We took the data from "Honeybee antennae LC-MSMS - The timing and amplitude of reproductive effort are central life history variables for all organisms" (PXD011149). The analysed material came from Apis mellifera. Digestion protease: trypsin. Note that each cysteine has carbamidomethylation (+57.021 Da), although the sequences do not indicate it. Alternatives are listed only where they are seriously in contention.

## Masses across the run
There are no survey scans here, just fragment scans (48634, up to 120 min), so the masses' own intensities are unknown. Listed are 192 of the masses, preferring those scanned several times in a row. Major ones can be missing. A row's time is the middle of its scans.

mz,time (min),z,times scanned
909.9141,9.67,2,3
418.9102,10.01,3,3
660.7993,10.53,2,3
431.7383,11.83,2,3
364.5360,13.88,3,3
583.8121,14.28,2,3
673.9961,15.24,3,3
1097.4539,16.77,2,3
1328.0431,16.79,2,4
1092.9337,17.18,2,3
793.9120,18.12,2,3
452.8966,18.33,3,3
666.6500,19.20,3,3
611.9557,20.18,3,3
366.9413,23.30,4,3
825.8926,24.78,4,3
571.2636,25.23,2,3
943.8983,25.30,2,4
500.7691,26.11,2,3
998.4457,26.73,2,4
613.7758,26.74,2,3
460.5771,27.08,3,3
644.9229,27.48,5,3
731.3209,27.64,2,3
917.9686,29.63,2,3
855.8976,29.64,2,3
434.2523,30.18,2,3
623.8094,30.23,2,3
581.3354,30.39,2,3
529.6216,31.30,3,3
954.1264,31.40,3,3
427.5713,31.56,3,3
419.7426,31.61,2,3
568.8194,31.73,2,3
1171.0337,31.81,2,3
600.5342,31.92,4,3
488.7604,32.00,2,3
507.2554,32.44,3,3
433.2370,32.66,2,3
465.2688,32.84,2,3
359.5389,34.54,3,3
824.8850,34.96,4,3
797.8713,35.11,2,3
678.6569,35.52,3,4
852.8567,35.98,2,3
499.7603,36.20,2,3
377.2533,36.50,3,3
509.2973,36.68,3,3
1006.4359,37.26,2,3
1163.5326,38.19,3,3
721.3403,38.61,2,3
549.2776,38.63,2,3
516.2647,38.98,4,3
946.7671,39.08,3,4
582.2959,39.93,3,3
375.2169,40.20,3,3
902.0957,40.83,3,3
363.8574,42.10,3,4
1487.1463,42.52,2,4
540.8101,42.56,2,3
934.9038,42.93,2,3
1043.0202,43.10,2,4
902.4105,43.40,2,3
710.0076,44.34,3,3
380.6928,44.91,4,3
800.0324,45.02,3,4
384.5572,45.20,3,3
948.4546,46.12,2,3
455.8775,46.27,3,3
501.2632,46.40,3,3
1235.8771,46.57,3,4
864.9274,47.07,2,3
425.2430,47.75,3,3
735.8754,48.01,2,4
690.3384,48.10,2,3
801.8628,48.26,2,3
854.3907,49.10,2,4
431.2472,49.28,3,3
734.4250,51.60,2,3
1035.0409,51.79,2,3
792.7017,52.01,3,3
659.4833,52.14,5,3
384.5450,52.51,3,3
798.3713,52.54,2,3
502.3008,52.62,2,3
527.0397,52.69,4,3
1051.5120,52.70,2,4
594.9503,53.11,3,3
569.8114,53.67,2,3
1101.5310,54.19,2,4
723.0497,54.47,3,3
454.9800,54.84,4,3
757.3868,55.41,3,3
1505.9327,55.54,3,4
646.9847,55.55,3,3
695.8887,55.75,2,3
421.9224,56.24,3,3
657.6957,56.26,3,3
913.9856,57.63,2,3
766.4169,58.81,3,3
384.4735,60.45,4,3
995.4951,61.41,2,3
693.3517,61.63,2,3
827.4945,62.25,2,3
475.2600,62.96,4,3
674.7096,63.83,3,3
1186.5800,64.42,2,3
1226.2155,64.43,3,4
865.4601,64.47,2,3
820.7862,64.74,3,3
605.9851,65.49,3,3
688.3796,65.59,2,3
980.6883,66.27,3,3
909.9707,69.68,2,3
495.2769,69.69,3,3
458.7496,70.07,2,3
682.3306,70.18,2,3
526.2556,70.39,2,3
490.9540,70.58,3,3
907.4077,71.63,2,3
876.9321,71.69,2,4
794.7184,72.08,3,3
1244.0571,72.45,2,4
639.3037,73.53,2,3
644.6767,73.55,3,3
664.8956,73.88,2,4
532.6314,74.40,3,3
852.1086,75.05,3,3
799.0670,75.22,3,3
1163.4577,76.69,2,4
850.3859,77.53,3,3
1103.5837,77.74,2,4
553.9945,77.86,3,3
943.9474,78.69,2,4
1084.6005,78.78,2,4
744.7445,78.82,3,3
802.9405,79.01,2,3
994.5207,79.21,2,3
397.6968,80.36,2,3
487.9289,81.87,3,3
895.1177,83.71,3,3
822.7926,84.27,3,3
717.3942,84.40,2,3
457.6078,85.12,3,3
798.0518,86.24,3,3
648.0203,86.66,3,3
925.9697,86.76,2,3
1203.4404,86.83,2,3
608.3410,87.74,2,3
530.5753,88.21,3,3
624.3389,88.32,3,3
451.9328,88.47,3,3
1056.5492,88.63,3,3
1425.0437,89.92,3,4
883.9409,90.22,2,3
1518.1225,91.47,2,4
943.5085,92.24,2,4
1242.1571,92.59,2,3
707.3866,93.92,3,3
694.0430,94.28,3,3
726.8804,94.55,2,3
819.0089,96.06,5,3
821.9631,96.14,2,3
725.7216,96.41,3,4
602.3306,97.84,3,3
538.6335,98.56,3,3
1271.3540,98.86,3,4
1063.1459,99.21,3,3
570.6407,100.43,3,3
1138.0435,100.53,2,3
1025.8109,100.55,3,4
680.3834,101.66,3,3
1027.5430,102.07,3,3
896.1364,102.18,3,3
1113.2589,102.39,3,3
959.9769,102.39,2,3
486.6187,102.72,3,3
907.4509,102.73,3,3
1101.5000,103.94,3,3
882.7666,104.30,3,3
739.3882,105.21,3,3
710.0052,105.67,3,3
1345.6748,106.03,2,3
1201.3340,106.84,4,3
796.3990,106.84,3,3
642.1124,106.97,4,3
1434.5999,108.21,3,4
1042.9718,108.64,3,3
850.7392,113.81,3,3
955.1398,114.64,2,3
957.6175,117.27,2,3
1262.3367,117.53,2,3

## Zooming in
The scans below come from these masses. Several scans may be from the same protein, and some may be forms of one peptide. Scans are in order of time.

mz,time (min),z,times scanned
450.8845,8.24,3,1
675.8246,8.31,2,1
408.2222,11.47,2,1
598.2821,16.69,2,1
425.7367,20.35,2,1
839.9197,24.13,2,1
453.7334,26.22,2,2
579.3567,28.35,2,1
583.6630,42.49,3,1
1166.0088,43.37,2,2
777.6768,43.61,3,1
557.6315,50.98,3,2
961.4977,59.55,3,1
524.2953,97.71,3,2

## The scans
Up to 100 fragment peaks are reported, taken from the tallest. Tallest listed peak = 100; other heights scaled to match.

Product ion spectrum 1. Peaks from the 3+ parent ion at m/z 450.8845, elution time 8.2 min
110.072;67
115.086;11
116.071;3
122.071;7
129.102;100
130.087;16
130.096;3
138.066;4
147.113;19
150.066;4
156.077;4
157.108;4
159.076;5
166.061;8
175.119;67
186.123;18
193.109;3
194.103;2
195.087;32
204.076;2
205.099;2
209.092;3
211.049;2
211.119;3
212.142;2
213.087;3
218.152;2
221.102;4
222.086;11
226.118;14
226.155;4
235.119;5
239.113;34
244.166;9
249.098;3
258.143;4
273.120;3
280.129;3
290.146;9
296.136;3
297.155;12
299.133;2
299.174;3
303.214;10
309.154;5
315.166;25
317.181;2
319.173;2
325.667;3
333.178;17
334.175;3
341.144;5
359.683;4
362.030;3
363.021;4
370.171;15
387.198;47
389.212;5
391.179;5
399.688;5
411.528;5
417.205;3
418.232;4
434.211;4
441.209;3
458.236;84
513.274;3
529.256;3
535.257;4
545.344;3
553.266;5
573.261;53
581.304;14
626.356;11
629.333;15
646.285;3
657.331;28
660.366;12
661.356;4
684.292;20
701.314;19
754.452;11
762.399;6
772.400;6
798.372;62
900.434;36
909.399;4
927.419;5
Matched peaks:
mz,ion
175.119,y1 +R
290.146,y2 +D
387.198,y3 +P
194.103,y3^2
458.236,y4 +A
573.261,y5 +D
701.314,y6 +Q
798.372,y7 +P
399.688,y7^2
927.419,y8 +E
417.205,y11^3 +HGK
239.113,b2 +TH
296.136,b3 +G
553.266,b5 +KE
325.667,b6^2 +P
157.108,y1-H2O
273.120,y2-NH3
370.171,y3-NH3
441.209,y4-NH3
684.292,y6-NH3
391.179,y7-NH3^2
909.399,y8-H2O
221.102,b2-H2O
535.257,b5-H2O
211.119,a2
186.123,internal GK
195.087,internal HG
213.087,internal PD
226.118,internal PQ
258.143,internal KE
297.155,internal GKE-H2O
315.166,internal GKE
341.144,internal PQD
110.072,imm(H)
Proposed sequence: THGKEPQDAPDR - 99%
From: Ras-related protein Rab-10 isoform X1 (410241, A0A7M7R7X9)

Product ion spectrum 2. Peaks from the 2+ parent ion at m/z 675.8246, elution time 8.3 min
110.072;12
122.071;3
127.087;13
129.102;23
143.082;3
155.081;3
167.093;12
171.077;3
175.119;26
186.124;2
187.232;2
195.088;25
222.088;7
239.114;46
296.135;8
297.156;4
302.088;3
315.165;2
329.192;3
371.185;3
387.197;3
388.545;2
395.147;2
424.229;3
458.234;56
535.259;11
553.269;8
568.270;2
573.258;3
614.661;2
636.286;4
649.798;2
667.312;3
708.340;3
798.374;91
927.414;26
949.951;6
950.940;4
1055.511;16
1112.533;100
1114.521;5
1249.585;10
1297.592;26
The same neutral mass as scan 1, in a different charge state and at about the same time. The peaks in common include that scan's b3, b5, y1, y3, y4, y5, y7 and y8.
Matched peaks:
mz,ion
175.119,y1 +R
387.197,y3 +PD
458.234,y4 +A
573.258,y5 +D
798.374,y7 +PQ
927.414,y8 +E
1055.511,y9 +K
1112.533,y10 +G
1249.585,y11 +H
239.114,b2 +TH
296.135,b3 +G
424.229,b4 +K
553.269,b5 +E
535.259,b5-H2O
667.312,prec-NH3^2
167.093,internal HG-CO
186.124,internal GK
195.088,internal HG
297.156,internal GKE-H2O
315.165,internal GKE
110.072,imm(H)
Proposed sequence: THGKEPQDAPDR - 99%
From: Ras-related protein Rab-10 isoform X1 (410241, A0A7M7R7X9)

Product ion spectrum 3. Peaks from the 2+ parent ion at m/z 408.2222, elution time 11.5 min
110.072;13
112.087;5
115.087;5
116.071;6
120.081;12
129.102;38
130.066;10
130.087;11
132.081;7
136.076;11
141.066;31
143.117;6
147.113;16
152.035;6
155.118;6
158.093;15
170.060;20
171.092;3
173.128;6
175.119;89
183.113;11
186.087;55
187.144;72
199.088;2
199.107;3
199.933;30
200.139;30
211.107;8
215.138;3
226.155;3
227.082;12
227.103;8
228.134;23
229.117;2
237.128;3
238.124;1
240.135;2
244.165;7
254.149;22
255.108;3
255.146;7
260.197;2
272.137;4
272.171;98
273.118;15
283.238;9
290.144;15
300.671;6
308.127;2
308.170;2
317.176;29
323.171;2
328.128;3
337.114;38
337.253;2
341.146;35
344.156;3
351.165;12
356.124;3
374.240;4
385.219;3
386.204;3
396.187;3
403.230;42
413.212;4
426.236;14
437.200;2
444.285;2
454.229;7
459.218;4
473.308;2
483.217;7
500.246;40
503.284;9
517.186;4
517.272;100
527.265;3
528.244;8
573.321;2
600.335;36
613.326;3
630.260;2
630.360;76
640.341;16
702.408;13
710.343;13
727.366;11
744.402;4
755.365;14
Matched peaks:
mz,ion
175.119,y1 +R
290.144,y2 +D
403.230,y3 +I
517.272,y4 +N
630.360,y5 +I
744.402,y6 +N
186.087,b2 +AN
413.212,b4 +IN
272.137,y2-H2O
273.118,y2-NH3
385.219,y3-H2O
386.204,y3-NH3
500.246,y4-NH3
613.326,y5-NH3
727.366,y6-NH3
396.187,b4-NH3
158.093,a2
112.087,imm(R-NH3)
Proposed sequence: ANINIDR - 99%
From: Ras-related protein Rab-10 isoform X1 (410241, A0A7M7R7X9)

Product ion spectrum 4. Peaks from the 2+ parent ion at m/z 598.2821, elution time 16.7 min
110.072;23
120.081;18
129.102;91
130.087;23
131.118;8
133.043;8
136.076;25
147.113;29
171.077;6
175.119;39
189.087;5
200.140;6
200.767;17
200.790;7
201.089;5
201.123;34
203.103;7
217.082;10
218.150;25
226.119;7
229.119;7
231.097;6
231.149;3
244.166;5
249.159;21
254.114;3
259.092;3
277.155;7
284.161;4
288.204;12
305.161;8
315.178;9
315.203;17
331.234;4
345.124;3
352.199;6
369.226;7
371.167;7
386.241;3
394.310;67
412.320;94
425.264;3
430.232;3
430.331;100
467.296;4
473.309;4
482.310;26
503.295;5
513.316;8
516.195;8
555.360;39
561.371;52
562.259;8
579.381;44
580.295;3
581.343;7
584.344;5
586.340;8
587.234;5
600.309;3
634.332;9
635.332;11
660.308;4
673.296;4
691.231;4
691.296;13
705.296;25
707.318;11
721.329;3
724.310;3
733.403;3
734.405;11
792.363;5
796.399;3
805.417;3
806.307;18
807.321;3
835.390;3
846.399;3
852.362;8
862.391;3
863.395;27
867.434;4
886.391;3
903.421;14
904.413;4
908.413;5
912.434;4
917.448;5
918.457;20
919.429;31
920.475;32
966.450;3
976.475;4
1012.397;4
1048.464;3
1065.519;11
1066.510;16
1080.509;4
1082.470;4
Matched peaks:
mz,ion
175.119,y1 +R
562.259,y5
691.296,y6 +E
919.429,y8 +ID
1082.470,y9 +Y
277.155,b2 +IY
721.329,b6
673.296,y6-H2O
249.159,a2
136.076,imm(Y)
Proposed sequence: IYIDESENGR - 35%; none of these - 65%
From: Sorting nexin lst-4 (413831, A0A7M7R7B3), if the peptide is right
Probably mixed in: SPCFPGSECR [z=2] - b3 345.124, y6 705.296, y7 852.362, y8 1012.397

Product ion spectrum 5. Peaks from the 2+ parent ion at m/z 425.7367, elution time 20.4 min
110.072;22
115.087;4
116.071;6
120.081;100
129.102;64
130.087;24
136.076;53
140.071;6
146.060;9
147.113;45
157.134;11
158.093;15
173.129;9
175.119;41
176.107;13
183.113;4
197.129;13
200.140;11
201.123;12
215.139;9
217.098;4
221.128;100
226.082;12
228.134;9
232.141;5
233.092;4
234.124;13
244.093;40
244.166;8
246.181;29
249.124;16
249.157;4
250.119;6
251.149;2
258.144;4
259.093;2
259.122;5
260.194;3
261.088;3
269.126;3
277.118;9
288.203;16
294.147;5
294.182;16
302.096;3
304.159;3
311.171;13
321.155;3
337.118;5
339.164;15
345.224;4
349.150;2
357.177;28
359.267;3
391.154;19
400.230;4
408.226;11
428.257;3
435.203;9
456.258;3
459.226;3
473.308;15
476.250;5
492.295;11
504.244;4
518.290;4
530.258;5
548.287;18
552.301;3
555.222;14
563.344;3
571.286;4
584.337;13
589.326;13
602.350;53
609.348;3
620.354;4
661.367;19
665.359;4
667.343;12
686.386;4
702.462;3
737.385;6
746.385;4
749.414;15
Matched peaks:
mz,ion
147.113,y1 +K
246.181,y2 +V
359.267,y3 +I
473.308,y4 +N
602.350,y5 +E
749.414,y6 +F
249.124,b2 +TF
129.102,y1-H2O
130.087,y1-NH3
584.337,y5-H2O
221.128,a2
339.164,internal ENI-H2O
357.177,internal ENI
504.244,internal FENI
120.081,imm(F)
Proposed sequence: TFENIVK - 65%; TFENLVK - 30%
Leucine and isoleucine cannot be told apart here.
From: Ras-related protein Rab-10 isoform X1 (410241, A0A7M7R7X9)

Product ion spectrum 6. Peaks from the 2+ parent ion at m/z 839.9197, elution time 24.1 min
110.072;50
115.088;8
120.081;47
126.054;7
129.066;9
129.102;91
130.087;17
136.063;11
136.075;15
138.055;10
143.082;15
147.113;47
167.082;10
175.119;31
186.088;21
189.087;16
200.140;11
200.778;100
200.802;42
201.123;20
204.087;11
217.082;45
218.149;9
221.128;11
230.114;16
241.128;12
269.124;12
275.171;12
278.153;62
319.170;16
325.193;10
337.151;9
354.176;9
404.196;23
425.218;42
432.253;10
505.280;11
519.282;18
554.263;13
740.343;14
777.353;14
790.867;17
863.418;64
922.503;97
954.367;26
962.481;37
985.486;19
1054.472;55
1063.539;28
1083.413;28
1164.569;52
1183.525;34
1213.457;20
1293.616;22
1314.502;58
Matched peaks:
mz,ion
147.113,y1 +K
278.153,y2 +M
505.280,y4 +NI
863.418,y7 +TQE
962.481,y8 +V
1063.539,y9 +T
1293.616,y11 +ET
201.123,b2 +LS
129.102,y1-H2O
130.087,y1-NH3
Proposed sequence: LSGQETTVTQENIMK - 99%
From: glutathione transferase (LOC552314, A0A7M7R8E9)

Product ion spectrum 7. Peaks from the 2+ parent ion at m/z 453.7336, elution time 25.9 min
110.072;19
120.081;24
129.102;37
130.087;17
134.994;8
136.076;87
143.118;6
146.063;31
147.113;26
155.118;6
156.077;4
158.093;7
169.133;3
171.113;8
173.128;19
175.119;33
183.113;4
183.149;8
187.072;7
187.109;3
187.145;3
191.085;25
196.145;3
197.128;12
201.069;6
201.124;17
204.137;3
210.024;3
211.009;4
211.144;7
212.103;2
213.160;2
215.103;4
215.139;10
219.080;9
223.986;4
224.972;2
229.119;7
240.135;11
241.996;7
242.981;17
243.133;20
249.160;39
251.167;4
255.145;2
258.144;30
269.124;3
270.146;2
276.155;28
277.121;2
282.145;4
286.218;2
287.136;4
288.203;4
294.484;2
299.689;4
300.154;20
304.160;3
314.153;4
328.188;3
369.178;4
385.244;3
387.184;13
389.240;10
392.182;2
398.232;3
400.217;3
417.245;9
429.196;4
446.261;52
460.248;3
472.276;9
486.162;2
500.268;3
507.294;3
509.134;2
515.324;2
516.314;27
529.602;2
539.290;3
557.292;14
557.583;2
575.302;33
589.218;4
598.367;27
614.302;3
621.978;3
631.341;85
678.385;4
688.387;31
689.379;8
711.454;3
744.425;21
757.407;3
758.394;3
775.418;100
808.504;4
Matched peaks:
mz,ion
147.113,y1 +K
276.155,y2 +E
389.240,y3 +L
446.261,y4 +G
575.302,y5 +E
688.387,y6 +L
775.418,y7 +S
219.080,b2 +MS
129.102,y1-H2O
130.087,y1-NH3
258.144,y2-H2O
557.292,y5-H2O
757.407,y7-H2O
758.394,y7-NH3
201.069,b2-H2O
314.153,b3-H2O
191.085,a2
282.145,internal LEG-H2O
300.154,internal LEG
387.184,internal SLEG
429.196,internal EGLE
Proposed sequence: MSLEGLEK - 99%
From: Microtubule-associated protein RP/EB family member 1 isoform X2 (LOC411371, A0A7M7GSF4)

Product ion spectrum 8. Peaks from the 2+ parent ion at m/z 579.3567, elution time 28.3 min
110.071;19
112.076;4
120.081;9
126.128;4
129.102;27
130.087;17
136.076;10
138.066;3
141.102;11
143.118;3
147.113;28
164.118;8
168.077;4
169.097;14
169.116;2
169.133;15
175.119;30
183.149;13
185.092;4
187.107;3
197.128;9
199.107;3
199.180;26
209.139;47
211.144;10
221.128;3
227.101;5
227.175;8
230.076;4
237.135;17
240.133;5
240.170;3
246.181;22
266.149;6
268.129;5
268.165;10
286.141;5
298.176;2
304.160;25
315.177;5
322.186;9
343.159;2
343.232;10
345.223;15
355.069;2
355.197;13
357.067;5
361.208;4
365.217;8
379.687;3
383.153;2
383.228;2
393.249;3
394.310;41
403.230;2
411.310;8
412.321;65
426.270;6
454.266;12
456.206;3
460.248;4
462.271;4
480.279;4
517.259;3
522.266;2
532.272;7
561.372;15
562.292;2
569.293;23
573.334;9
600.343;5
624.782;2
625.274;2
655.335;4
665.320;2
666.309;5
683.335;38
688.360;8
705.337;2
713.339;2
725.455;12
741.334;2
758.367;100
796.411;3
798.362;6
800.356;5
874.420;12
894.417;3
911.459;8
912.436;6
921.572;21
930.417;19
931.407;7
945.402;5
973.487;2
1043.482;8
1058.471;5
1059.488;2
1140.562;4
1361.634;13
Matched peaks:
mz,ion
147.113,y1 +K
246.181,y2 +V
343.232,y3 +P
725.455,y7
921.572,y9 +PV
237.135,b2 +HV
129.102,y1-H2O
130.087,y1-NH3
209.139,a2
110.071,imm(H)
Proposed sequence: HVPVPVSVPVK - 99%
From: Keratinocyte proline-rich protein (100578514, A0A7M7G9Y5) (or a close relative)
Probably mixed in: ILGDPEELDR [z=2] - y1 175.119, b2 227.175, y3 403.230, y4 532.272, y6 758.367, y8 930.417

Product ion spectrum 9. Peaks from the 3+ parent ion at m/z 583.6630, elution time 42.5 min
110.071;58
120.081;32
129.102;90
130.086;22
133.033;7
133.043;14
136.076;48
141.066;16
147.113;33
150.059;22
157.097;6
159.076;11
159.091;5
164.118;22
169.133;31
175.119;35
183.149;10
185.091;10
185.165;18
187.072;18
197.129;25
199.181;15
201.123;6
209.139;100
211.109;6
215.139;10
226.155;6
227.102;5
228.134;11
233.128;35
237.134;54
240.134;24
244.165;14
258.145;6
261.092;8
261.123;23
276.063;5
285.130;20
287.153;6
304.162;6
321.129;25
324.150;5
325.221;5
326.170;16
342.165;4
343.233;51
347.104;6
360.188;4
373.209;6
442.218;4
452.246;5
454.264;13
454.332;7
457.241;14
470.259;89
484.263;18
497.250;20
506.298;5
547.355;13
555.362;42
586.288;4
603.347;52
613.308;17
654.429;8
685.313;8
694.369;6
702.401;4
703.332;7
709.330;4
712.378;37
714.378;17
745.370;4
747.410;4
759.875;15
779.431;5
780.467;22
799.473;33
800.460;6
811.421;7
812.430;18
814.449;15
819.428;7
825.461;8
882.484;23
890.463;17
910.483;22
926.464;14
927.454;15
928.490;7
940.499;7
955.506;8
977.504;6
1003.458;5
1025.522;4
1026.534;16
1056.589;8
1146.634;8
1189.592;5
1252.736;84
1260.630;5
Matched peaks:
mz,ion
147.113,y1 +K
343.233,y3 +PV
506.298,y4 +Y
603.347,y5 +P
799.473,y7 +PV
1252.736,y11
237.134,b2 +HV
497.250,b4 +PY
1146.634,b10
129.102,y1-H2O
130.086,y1-NH3
325.221,y3-H2O
209.139,a2
326.170,internal PVE
454.264,internal PVEK
457.241,internal VPYP
586.288,internal PYPVE
714.378,internal PYPVEK
110.071,imm(H)
136.076,imm(Y)
Proposed sequence: HVPYPVEKPVPYPVK - 98%
From: Keratinocyte proline-rich protein (100578514, A0A7M7G9Y5) (or a close relative)
Probably mixed in: ADDPSAYVDVVETAHR [z=3] - y1 175.119, b2 187.072, y4 484.263, y5 613.308, y6 712.378, y8 926.464

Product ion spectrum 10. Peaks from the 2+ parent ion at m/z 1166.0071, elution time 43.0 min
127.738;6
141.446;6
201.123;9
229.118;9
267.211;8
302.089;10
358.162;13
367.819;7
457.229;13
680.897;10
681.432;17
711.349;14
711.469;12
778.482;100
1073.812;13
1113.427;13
Matched peaks:
mz,ion
681.432,y6
778.482,y7 +P
229.118,b2 +DI
358.162,b3 +E
457.229,b4 +V
201.123,a2
Proposed sequence: DIEVMCQDCDNGDPPPIVQK selected as M+1 - 65%; DIEVMCQDCDN(deam)GDPPPIVQK - 25%
The 1 Da shift has two readings: isotope or deamidation.
From: Microtubule-associated protein RP/EB family member 1 isoform X2 (LOC411371, A0A7M7GSF4)

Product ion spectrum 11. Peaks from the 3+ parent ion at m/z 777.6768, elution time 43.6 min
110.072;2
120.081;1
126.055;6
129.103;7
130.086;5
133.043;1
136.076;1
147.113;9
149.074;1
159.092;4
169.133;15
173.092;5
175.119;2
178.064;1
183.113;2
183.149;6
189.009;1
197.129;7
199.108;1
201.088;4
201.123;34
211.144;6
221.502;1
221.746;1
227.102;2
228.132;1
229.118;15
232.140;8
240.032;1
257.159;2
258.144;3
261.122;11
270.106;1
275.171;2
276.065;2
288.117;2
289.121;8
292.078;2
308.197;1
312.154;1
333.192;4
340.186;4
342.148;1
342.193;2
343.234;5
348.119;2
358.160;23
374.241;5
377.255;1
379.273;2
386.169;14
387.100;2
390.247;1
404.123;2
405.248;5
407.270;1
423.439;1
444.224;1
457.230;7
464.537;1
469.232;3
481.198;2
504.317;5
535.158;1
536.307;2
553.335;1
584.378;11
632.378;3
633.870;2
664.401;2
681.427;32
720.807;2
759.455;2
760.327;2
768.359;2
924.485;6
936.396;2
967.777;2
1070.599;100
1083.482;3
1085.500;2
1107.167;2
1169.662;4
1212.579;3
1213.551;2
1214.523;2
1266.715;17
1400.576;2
Matched peaks:
mz,ion
147.113,y1 +K
275.171,y2 +Q
374.241,y3 +V
584.378,y5 +PI
681.427,y6 +P
229.118,b2 +DI
358.160,b3 +E
457.230,b4 +V
129.103,y1-H2O
130.086,y1-NH3
257.159,y2-H2O
258.144,y2-NH3
664.401,y6-NH3
201.123,a2
270.106,internal GDP
308.197,internal PPI
404.123,internal CQD
405.248,internal PPPI
504.317,internal PPPIV
632.378,internal PPPIVQ
133.043,imm(C(cam))
Proposed sequence: DIEVMCQDCDNGDPPPIVQK selected as M+1 - 85%; none of these - 15%
From: Microtubule-associated protein RP/EB family member 1 isoform X2 (LOC411371, A0A7M7GSF4)

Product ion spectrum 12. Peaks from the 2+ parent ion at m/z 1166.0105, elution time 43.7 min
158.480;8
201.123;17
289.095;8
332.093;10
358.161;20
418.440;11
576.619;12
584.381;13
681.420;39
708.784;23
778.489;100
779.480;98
Matched peaks:
mz,ion
584.381,y5
681.420,y6 +P
778.489,y7 +P
358.161,b3 +DIE
201.123,a2
289.095,internal CQ
Proposed sequence: DIEVMCQDCDNGDPPPIVQK selected as M+1 - 60%; none of these - 40%
From: Microtubule-associated protein RP/EB family member 1 isoform X2 (LOC411371, A0A7M7GSF4), if the peptide is right

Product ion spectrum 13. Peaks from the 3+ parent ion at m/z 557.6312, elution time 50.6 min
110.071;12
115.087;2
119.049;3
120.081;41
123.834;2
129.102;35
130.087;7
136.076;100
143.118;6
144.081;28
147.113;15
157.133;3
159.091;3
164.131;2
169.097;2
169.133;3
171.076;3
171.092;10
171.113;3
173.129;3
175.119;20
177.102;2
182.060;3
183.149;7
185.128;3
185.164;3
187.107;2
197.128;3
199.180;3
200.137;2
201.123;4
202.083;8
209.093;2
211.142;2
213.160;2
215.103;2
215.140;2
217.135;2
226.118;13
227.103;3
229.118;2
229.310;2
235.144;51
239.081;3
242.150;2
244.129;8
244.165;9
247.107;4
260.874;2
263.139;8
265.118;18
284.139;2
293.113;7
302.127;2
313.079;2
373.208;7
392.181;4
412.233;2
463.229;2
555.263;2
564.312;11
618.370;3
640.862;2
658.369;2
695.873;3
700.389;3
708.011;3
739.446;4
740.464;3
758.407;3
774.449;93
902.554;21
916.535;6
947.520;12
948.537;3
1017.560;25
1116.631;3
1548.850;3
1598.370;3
Matched peaks:
mz,ion
175.119,y1 +R
564.312,y4 +FIE
774.449,y6 +PI
902.554,y7 +K
1017.560,y8 +D
1116.631,y9 +V
263.139,b2 +YV
392.181,b3 +E
695.873,y11-H2O^2
235.144,a2
183.149,internal PI-CO
187.107,internal VD-CO
201.123,internal VE-CO
211.142,internal PI
215.103,internal VD
229.118,internal VE
244.129,internal DK
265.118,internal EY-CO
293.113,internal EY
120.081,imm(F)
136.076,imm(Y)
Proposed sequence: YVEYVDKPIFIER - 99%
From: Uncharacterized protein LOC100576748 (LOC100576748, A0A7M7H110)

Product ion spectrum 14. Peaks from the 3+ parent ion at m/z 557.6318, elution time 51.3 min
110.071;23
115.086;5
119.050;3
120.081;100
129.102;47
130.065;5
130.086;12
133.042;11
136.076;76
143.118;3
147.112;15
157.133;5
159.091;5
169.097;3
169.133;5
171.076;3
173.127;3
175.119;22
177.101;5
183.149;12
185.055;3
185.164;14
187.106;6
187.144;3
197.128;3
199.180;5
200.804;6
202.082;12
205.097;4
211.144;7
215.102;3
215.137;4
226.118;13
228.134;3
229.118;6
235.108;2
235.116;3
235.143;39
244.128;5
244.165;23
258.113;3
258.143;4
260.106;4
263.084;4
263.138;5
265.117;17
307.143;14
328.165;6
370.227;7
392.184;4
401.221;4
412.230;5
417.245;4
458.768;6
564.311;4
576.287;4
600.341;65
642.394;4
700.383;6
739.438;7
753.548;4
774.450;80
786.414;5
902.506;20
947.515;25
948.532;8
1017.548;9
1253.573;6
The same precursor as scan 13. The peaks in common include that scan's b2, b3, y1, y4 and y6.
Matched peaks:
mz,ion
175.119,y1 +R
417.245,y3 +IE
564.311,y4 +F
774.450,y6 +PI
263.138,b2 +YV
392.184,b3 +E
235.143,a2
600.341,internal PIFIE
120.081,imm(F)
136.076,imm(Y)
Proposed sequence: YVEYVDKPIFIER - 95%
From: Uncharacterized protein LOC100576748 (LOC100576748, A0A7M7H110)

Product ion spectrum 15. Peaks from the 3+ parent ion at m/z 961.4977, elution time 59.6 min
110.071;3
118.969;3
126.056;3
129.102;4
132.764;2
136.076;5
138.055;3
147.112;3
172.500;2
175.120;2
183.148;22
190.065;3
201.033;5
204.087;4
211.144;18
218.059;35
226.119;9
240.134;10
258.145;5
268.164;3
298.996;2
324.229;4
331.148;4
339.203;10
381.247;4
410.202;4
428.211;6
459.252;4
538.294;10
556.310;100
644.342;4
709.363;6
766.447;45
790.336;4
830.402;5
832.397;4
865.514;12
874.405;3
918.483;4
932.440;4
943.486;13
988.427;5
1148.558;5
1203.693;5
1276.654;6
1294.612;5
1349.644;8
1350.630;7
Matched peaks:
mz,ion
147.112,y1 +K
459.252,y4 +PQS
556.310,y5 +P
766.447,y7 +PL
865.514,y8 +V
1203.693,y11 +PQL
1276.654,y25^2
218.059,b2 +GC
331.148,b3 +I
129.102,y1-H2O
538.294,y5-H2O
190.065,a2
183.148,internal IP-CO
211.144,internal IP
226.119,internal PQ
240.134,internal LGS-H2O
258.145,internal LGS
268.164,internal PLG
324.229,internal IPL
339.203,internal PQL
381.247,internal IPLG
410.202,internal PPQS
110.071,imm(H)
Proposed sequence: GCIPLGSGVDGTHNLSNPQLVPLPPQSK - 90%
From: Microtubule-associated protein RP/EB family member 1 isoform X2 (LOC411371, A0A7M7GSF4)

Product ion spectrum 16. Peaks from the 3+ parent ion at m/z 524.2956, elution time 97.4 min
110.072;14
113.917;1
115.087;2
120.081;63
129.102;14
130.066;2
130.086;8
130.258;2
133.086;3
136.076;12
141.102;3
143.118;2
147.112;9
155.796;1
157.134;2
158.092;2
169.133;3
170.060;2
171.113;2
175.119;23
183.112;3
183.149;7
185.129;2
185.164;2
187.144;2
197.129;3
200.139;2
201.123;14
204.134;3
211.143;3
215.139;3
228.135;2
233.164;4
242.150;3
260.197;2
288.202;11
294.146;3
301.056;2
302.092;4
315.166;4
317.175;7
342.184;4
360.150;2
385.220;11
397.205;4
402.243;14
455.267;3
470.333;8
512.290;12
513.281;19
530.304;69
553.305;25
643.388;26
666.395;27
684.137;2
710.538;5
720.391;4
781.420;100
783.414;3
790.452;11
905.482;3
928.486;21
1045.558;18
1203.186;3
Matched peaks:
mz,ion
175.119,y1 +R
288.202,y2 +L
402.243,y3 +N
530.304,y4 +Q
643.388,y5 +L
790.452,y6 +F
905.482,y7 +D
385.220,b3 +DIR
553.305,b5 +PA
666.395,b6 +L
781.420,b7 +D
928.486,b8 +F
158.092,y1-NH3
513.281,y4-NH3
512.290,b9-H2O^2
201.123,a2
157.134,internal AL-CO
185.129,internal AL
200.139,internal NL-CO
228.135,internal NL
242.150,internal LQ
397.205,internal PALD
120.081,imm(F)
Proposed sequence: DIRPALDFLQNLR - 99%
From: LanC-like protein 1 isoform X1 (551636, A0A7M7H2Y8)

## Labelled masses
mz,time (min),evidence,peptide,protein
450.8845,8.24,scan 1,THGKEPQDAPDR,Ras-related protein Rab-10 isoform X1 (A0A7M7R7X9)
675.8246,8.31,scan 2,THGKEPQDAPDR,Ras-related protein Rab-10 isoform X1 (A0A7M7R7X9)
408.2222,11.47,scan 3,ANINIDR,Ras-related protein Rab-10 isoform X1 (A0A7M7R7X9)
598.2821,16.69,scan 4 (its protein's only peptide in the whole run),IYIDESENGR (only a guess),"Sorting nexin lst-4 (A0A7M7R7B3), if the peptide is right (rests on one peptide)"
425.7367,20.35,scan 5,TFENIVK (I or L uncertain),Ras-related protein Rab-10 isoform X1 (A0A7M7R7X9)
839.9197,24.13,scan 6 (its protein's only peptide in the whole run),LSGQETTVTQENIMK,glutathione transferase (A0A7M7R8E9) (rests on one peptide)
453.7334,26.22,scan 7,MSLEGLEK,Microtubule-associated protein RP/EB family member 1 isoform X2 (A0A7M7GSF4)
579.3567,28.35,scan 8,HVPVPVSVPVK,Keratinocyte proline-rich protein (A0A7M7G9Y5) (or a close relative)
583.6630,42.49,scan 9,HVPYPVEKPVPYPVK,Keratinocyte proline-rich protein (A0A7M7G9Y5) (or a close relative)
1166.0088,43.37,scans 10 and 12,DIEVMCQDCDNGDPPPIVQK selected as M+1 (uncertain),Microtubule-associated protein RP/EB family member 1 isoform X2 (A0A7M7GSF4)
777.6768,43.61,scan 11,DIEVMCQDCDNGDPPPIVQK selected as M+1,Microtubule-associated protein RP/EB family member 1 isoform X2 (A0A7M7GSF4)
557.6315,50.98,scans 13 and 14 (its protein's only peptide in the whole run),YVEYVDKPIFIER,Uncharacterized protein LOC100576748 (A0A7M7H110) (rests on one peptide)
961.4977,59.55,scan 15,GCIPLGSGVDGTHNLSNPQLVPLPPQSK,Microtubule-associated protein RP/EB family member 1 isoform X2 (A0A7M7GSF4)
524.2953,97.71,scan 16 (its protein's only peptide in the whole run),DIRPALDFLQNLR,LanC-like protein 1 isoform X1 (A0A7M7H2Y8) (rests on one peptide)

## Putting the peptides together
- Scans 1, 2, 3 and 5: 3 peptides of Ras-related protein Rab-10 isoform X1 (410241, A0A7M7R7X9). These scans cover residues 96-102, 155-161 and 174-185 of its 200 residues.
- Scans 7, 10, 11 and 15: 3 peptides of Microtubule-associated protein RP/EB family member 1 isoform X2 (LOC411371, A0A7M7GSF4). These scans cover residues 131-158, 213-220 and 231-250 of its 281 residues. Scan 12 may belong here too.
- Scans 8 and 9: 2 peptides of Keratinocyte proline-rich protein (100578514, A0A7M7G9Y5). These scans cover residues 103-113 and 135-149 of its 232 residues.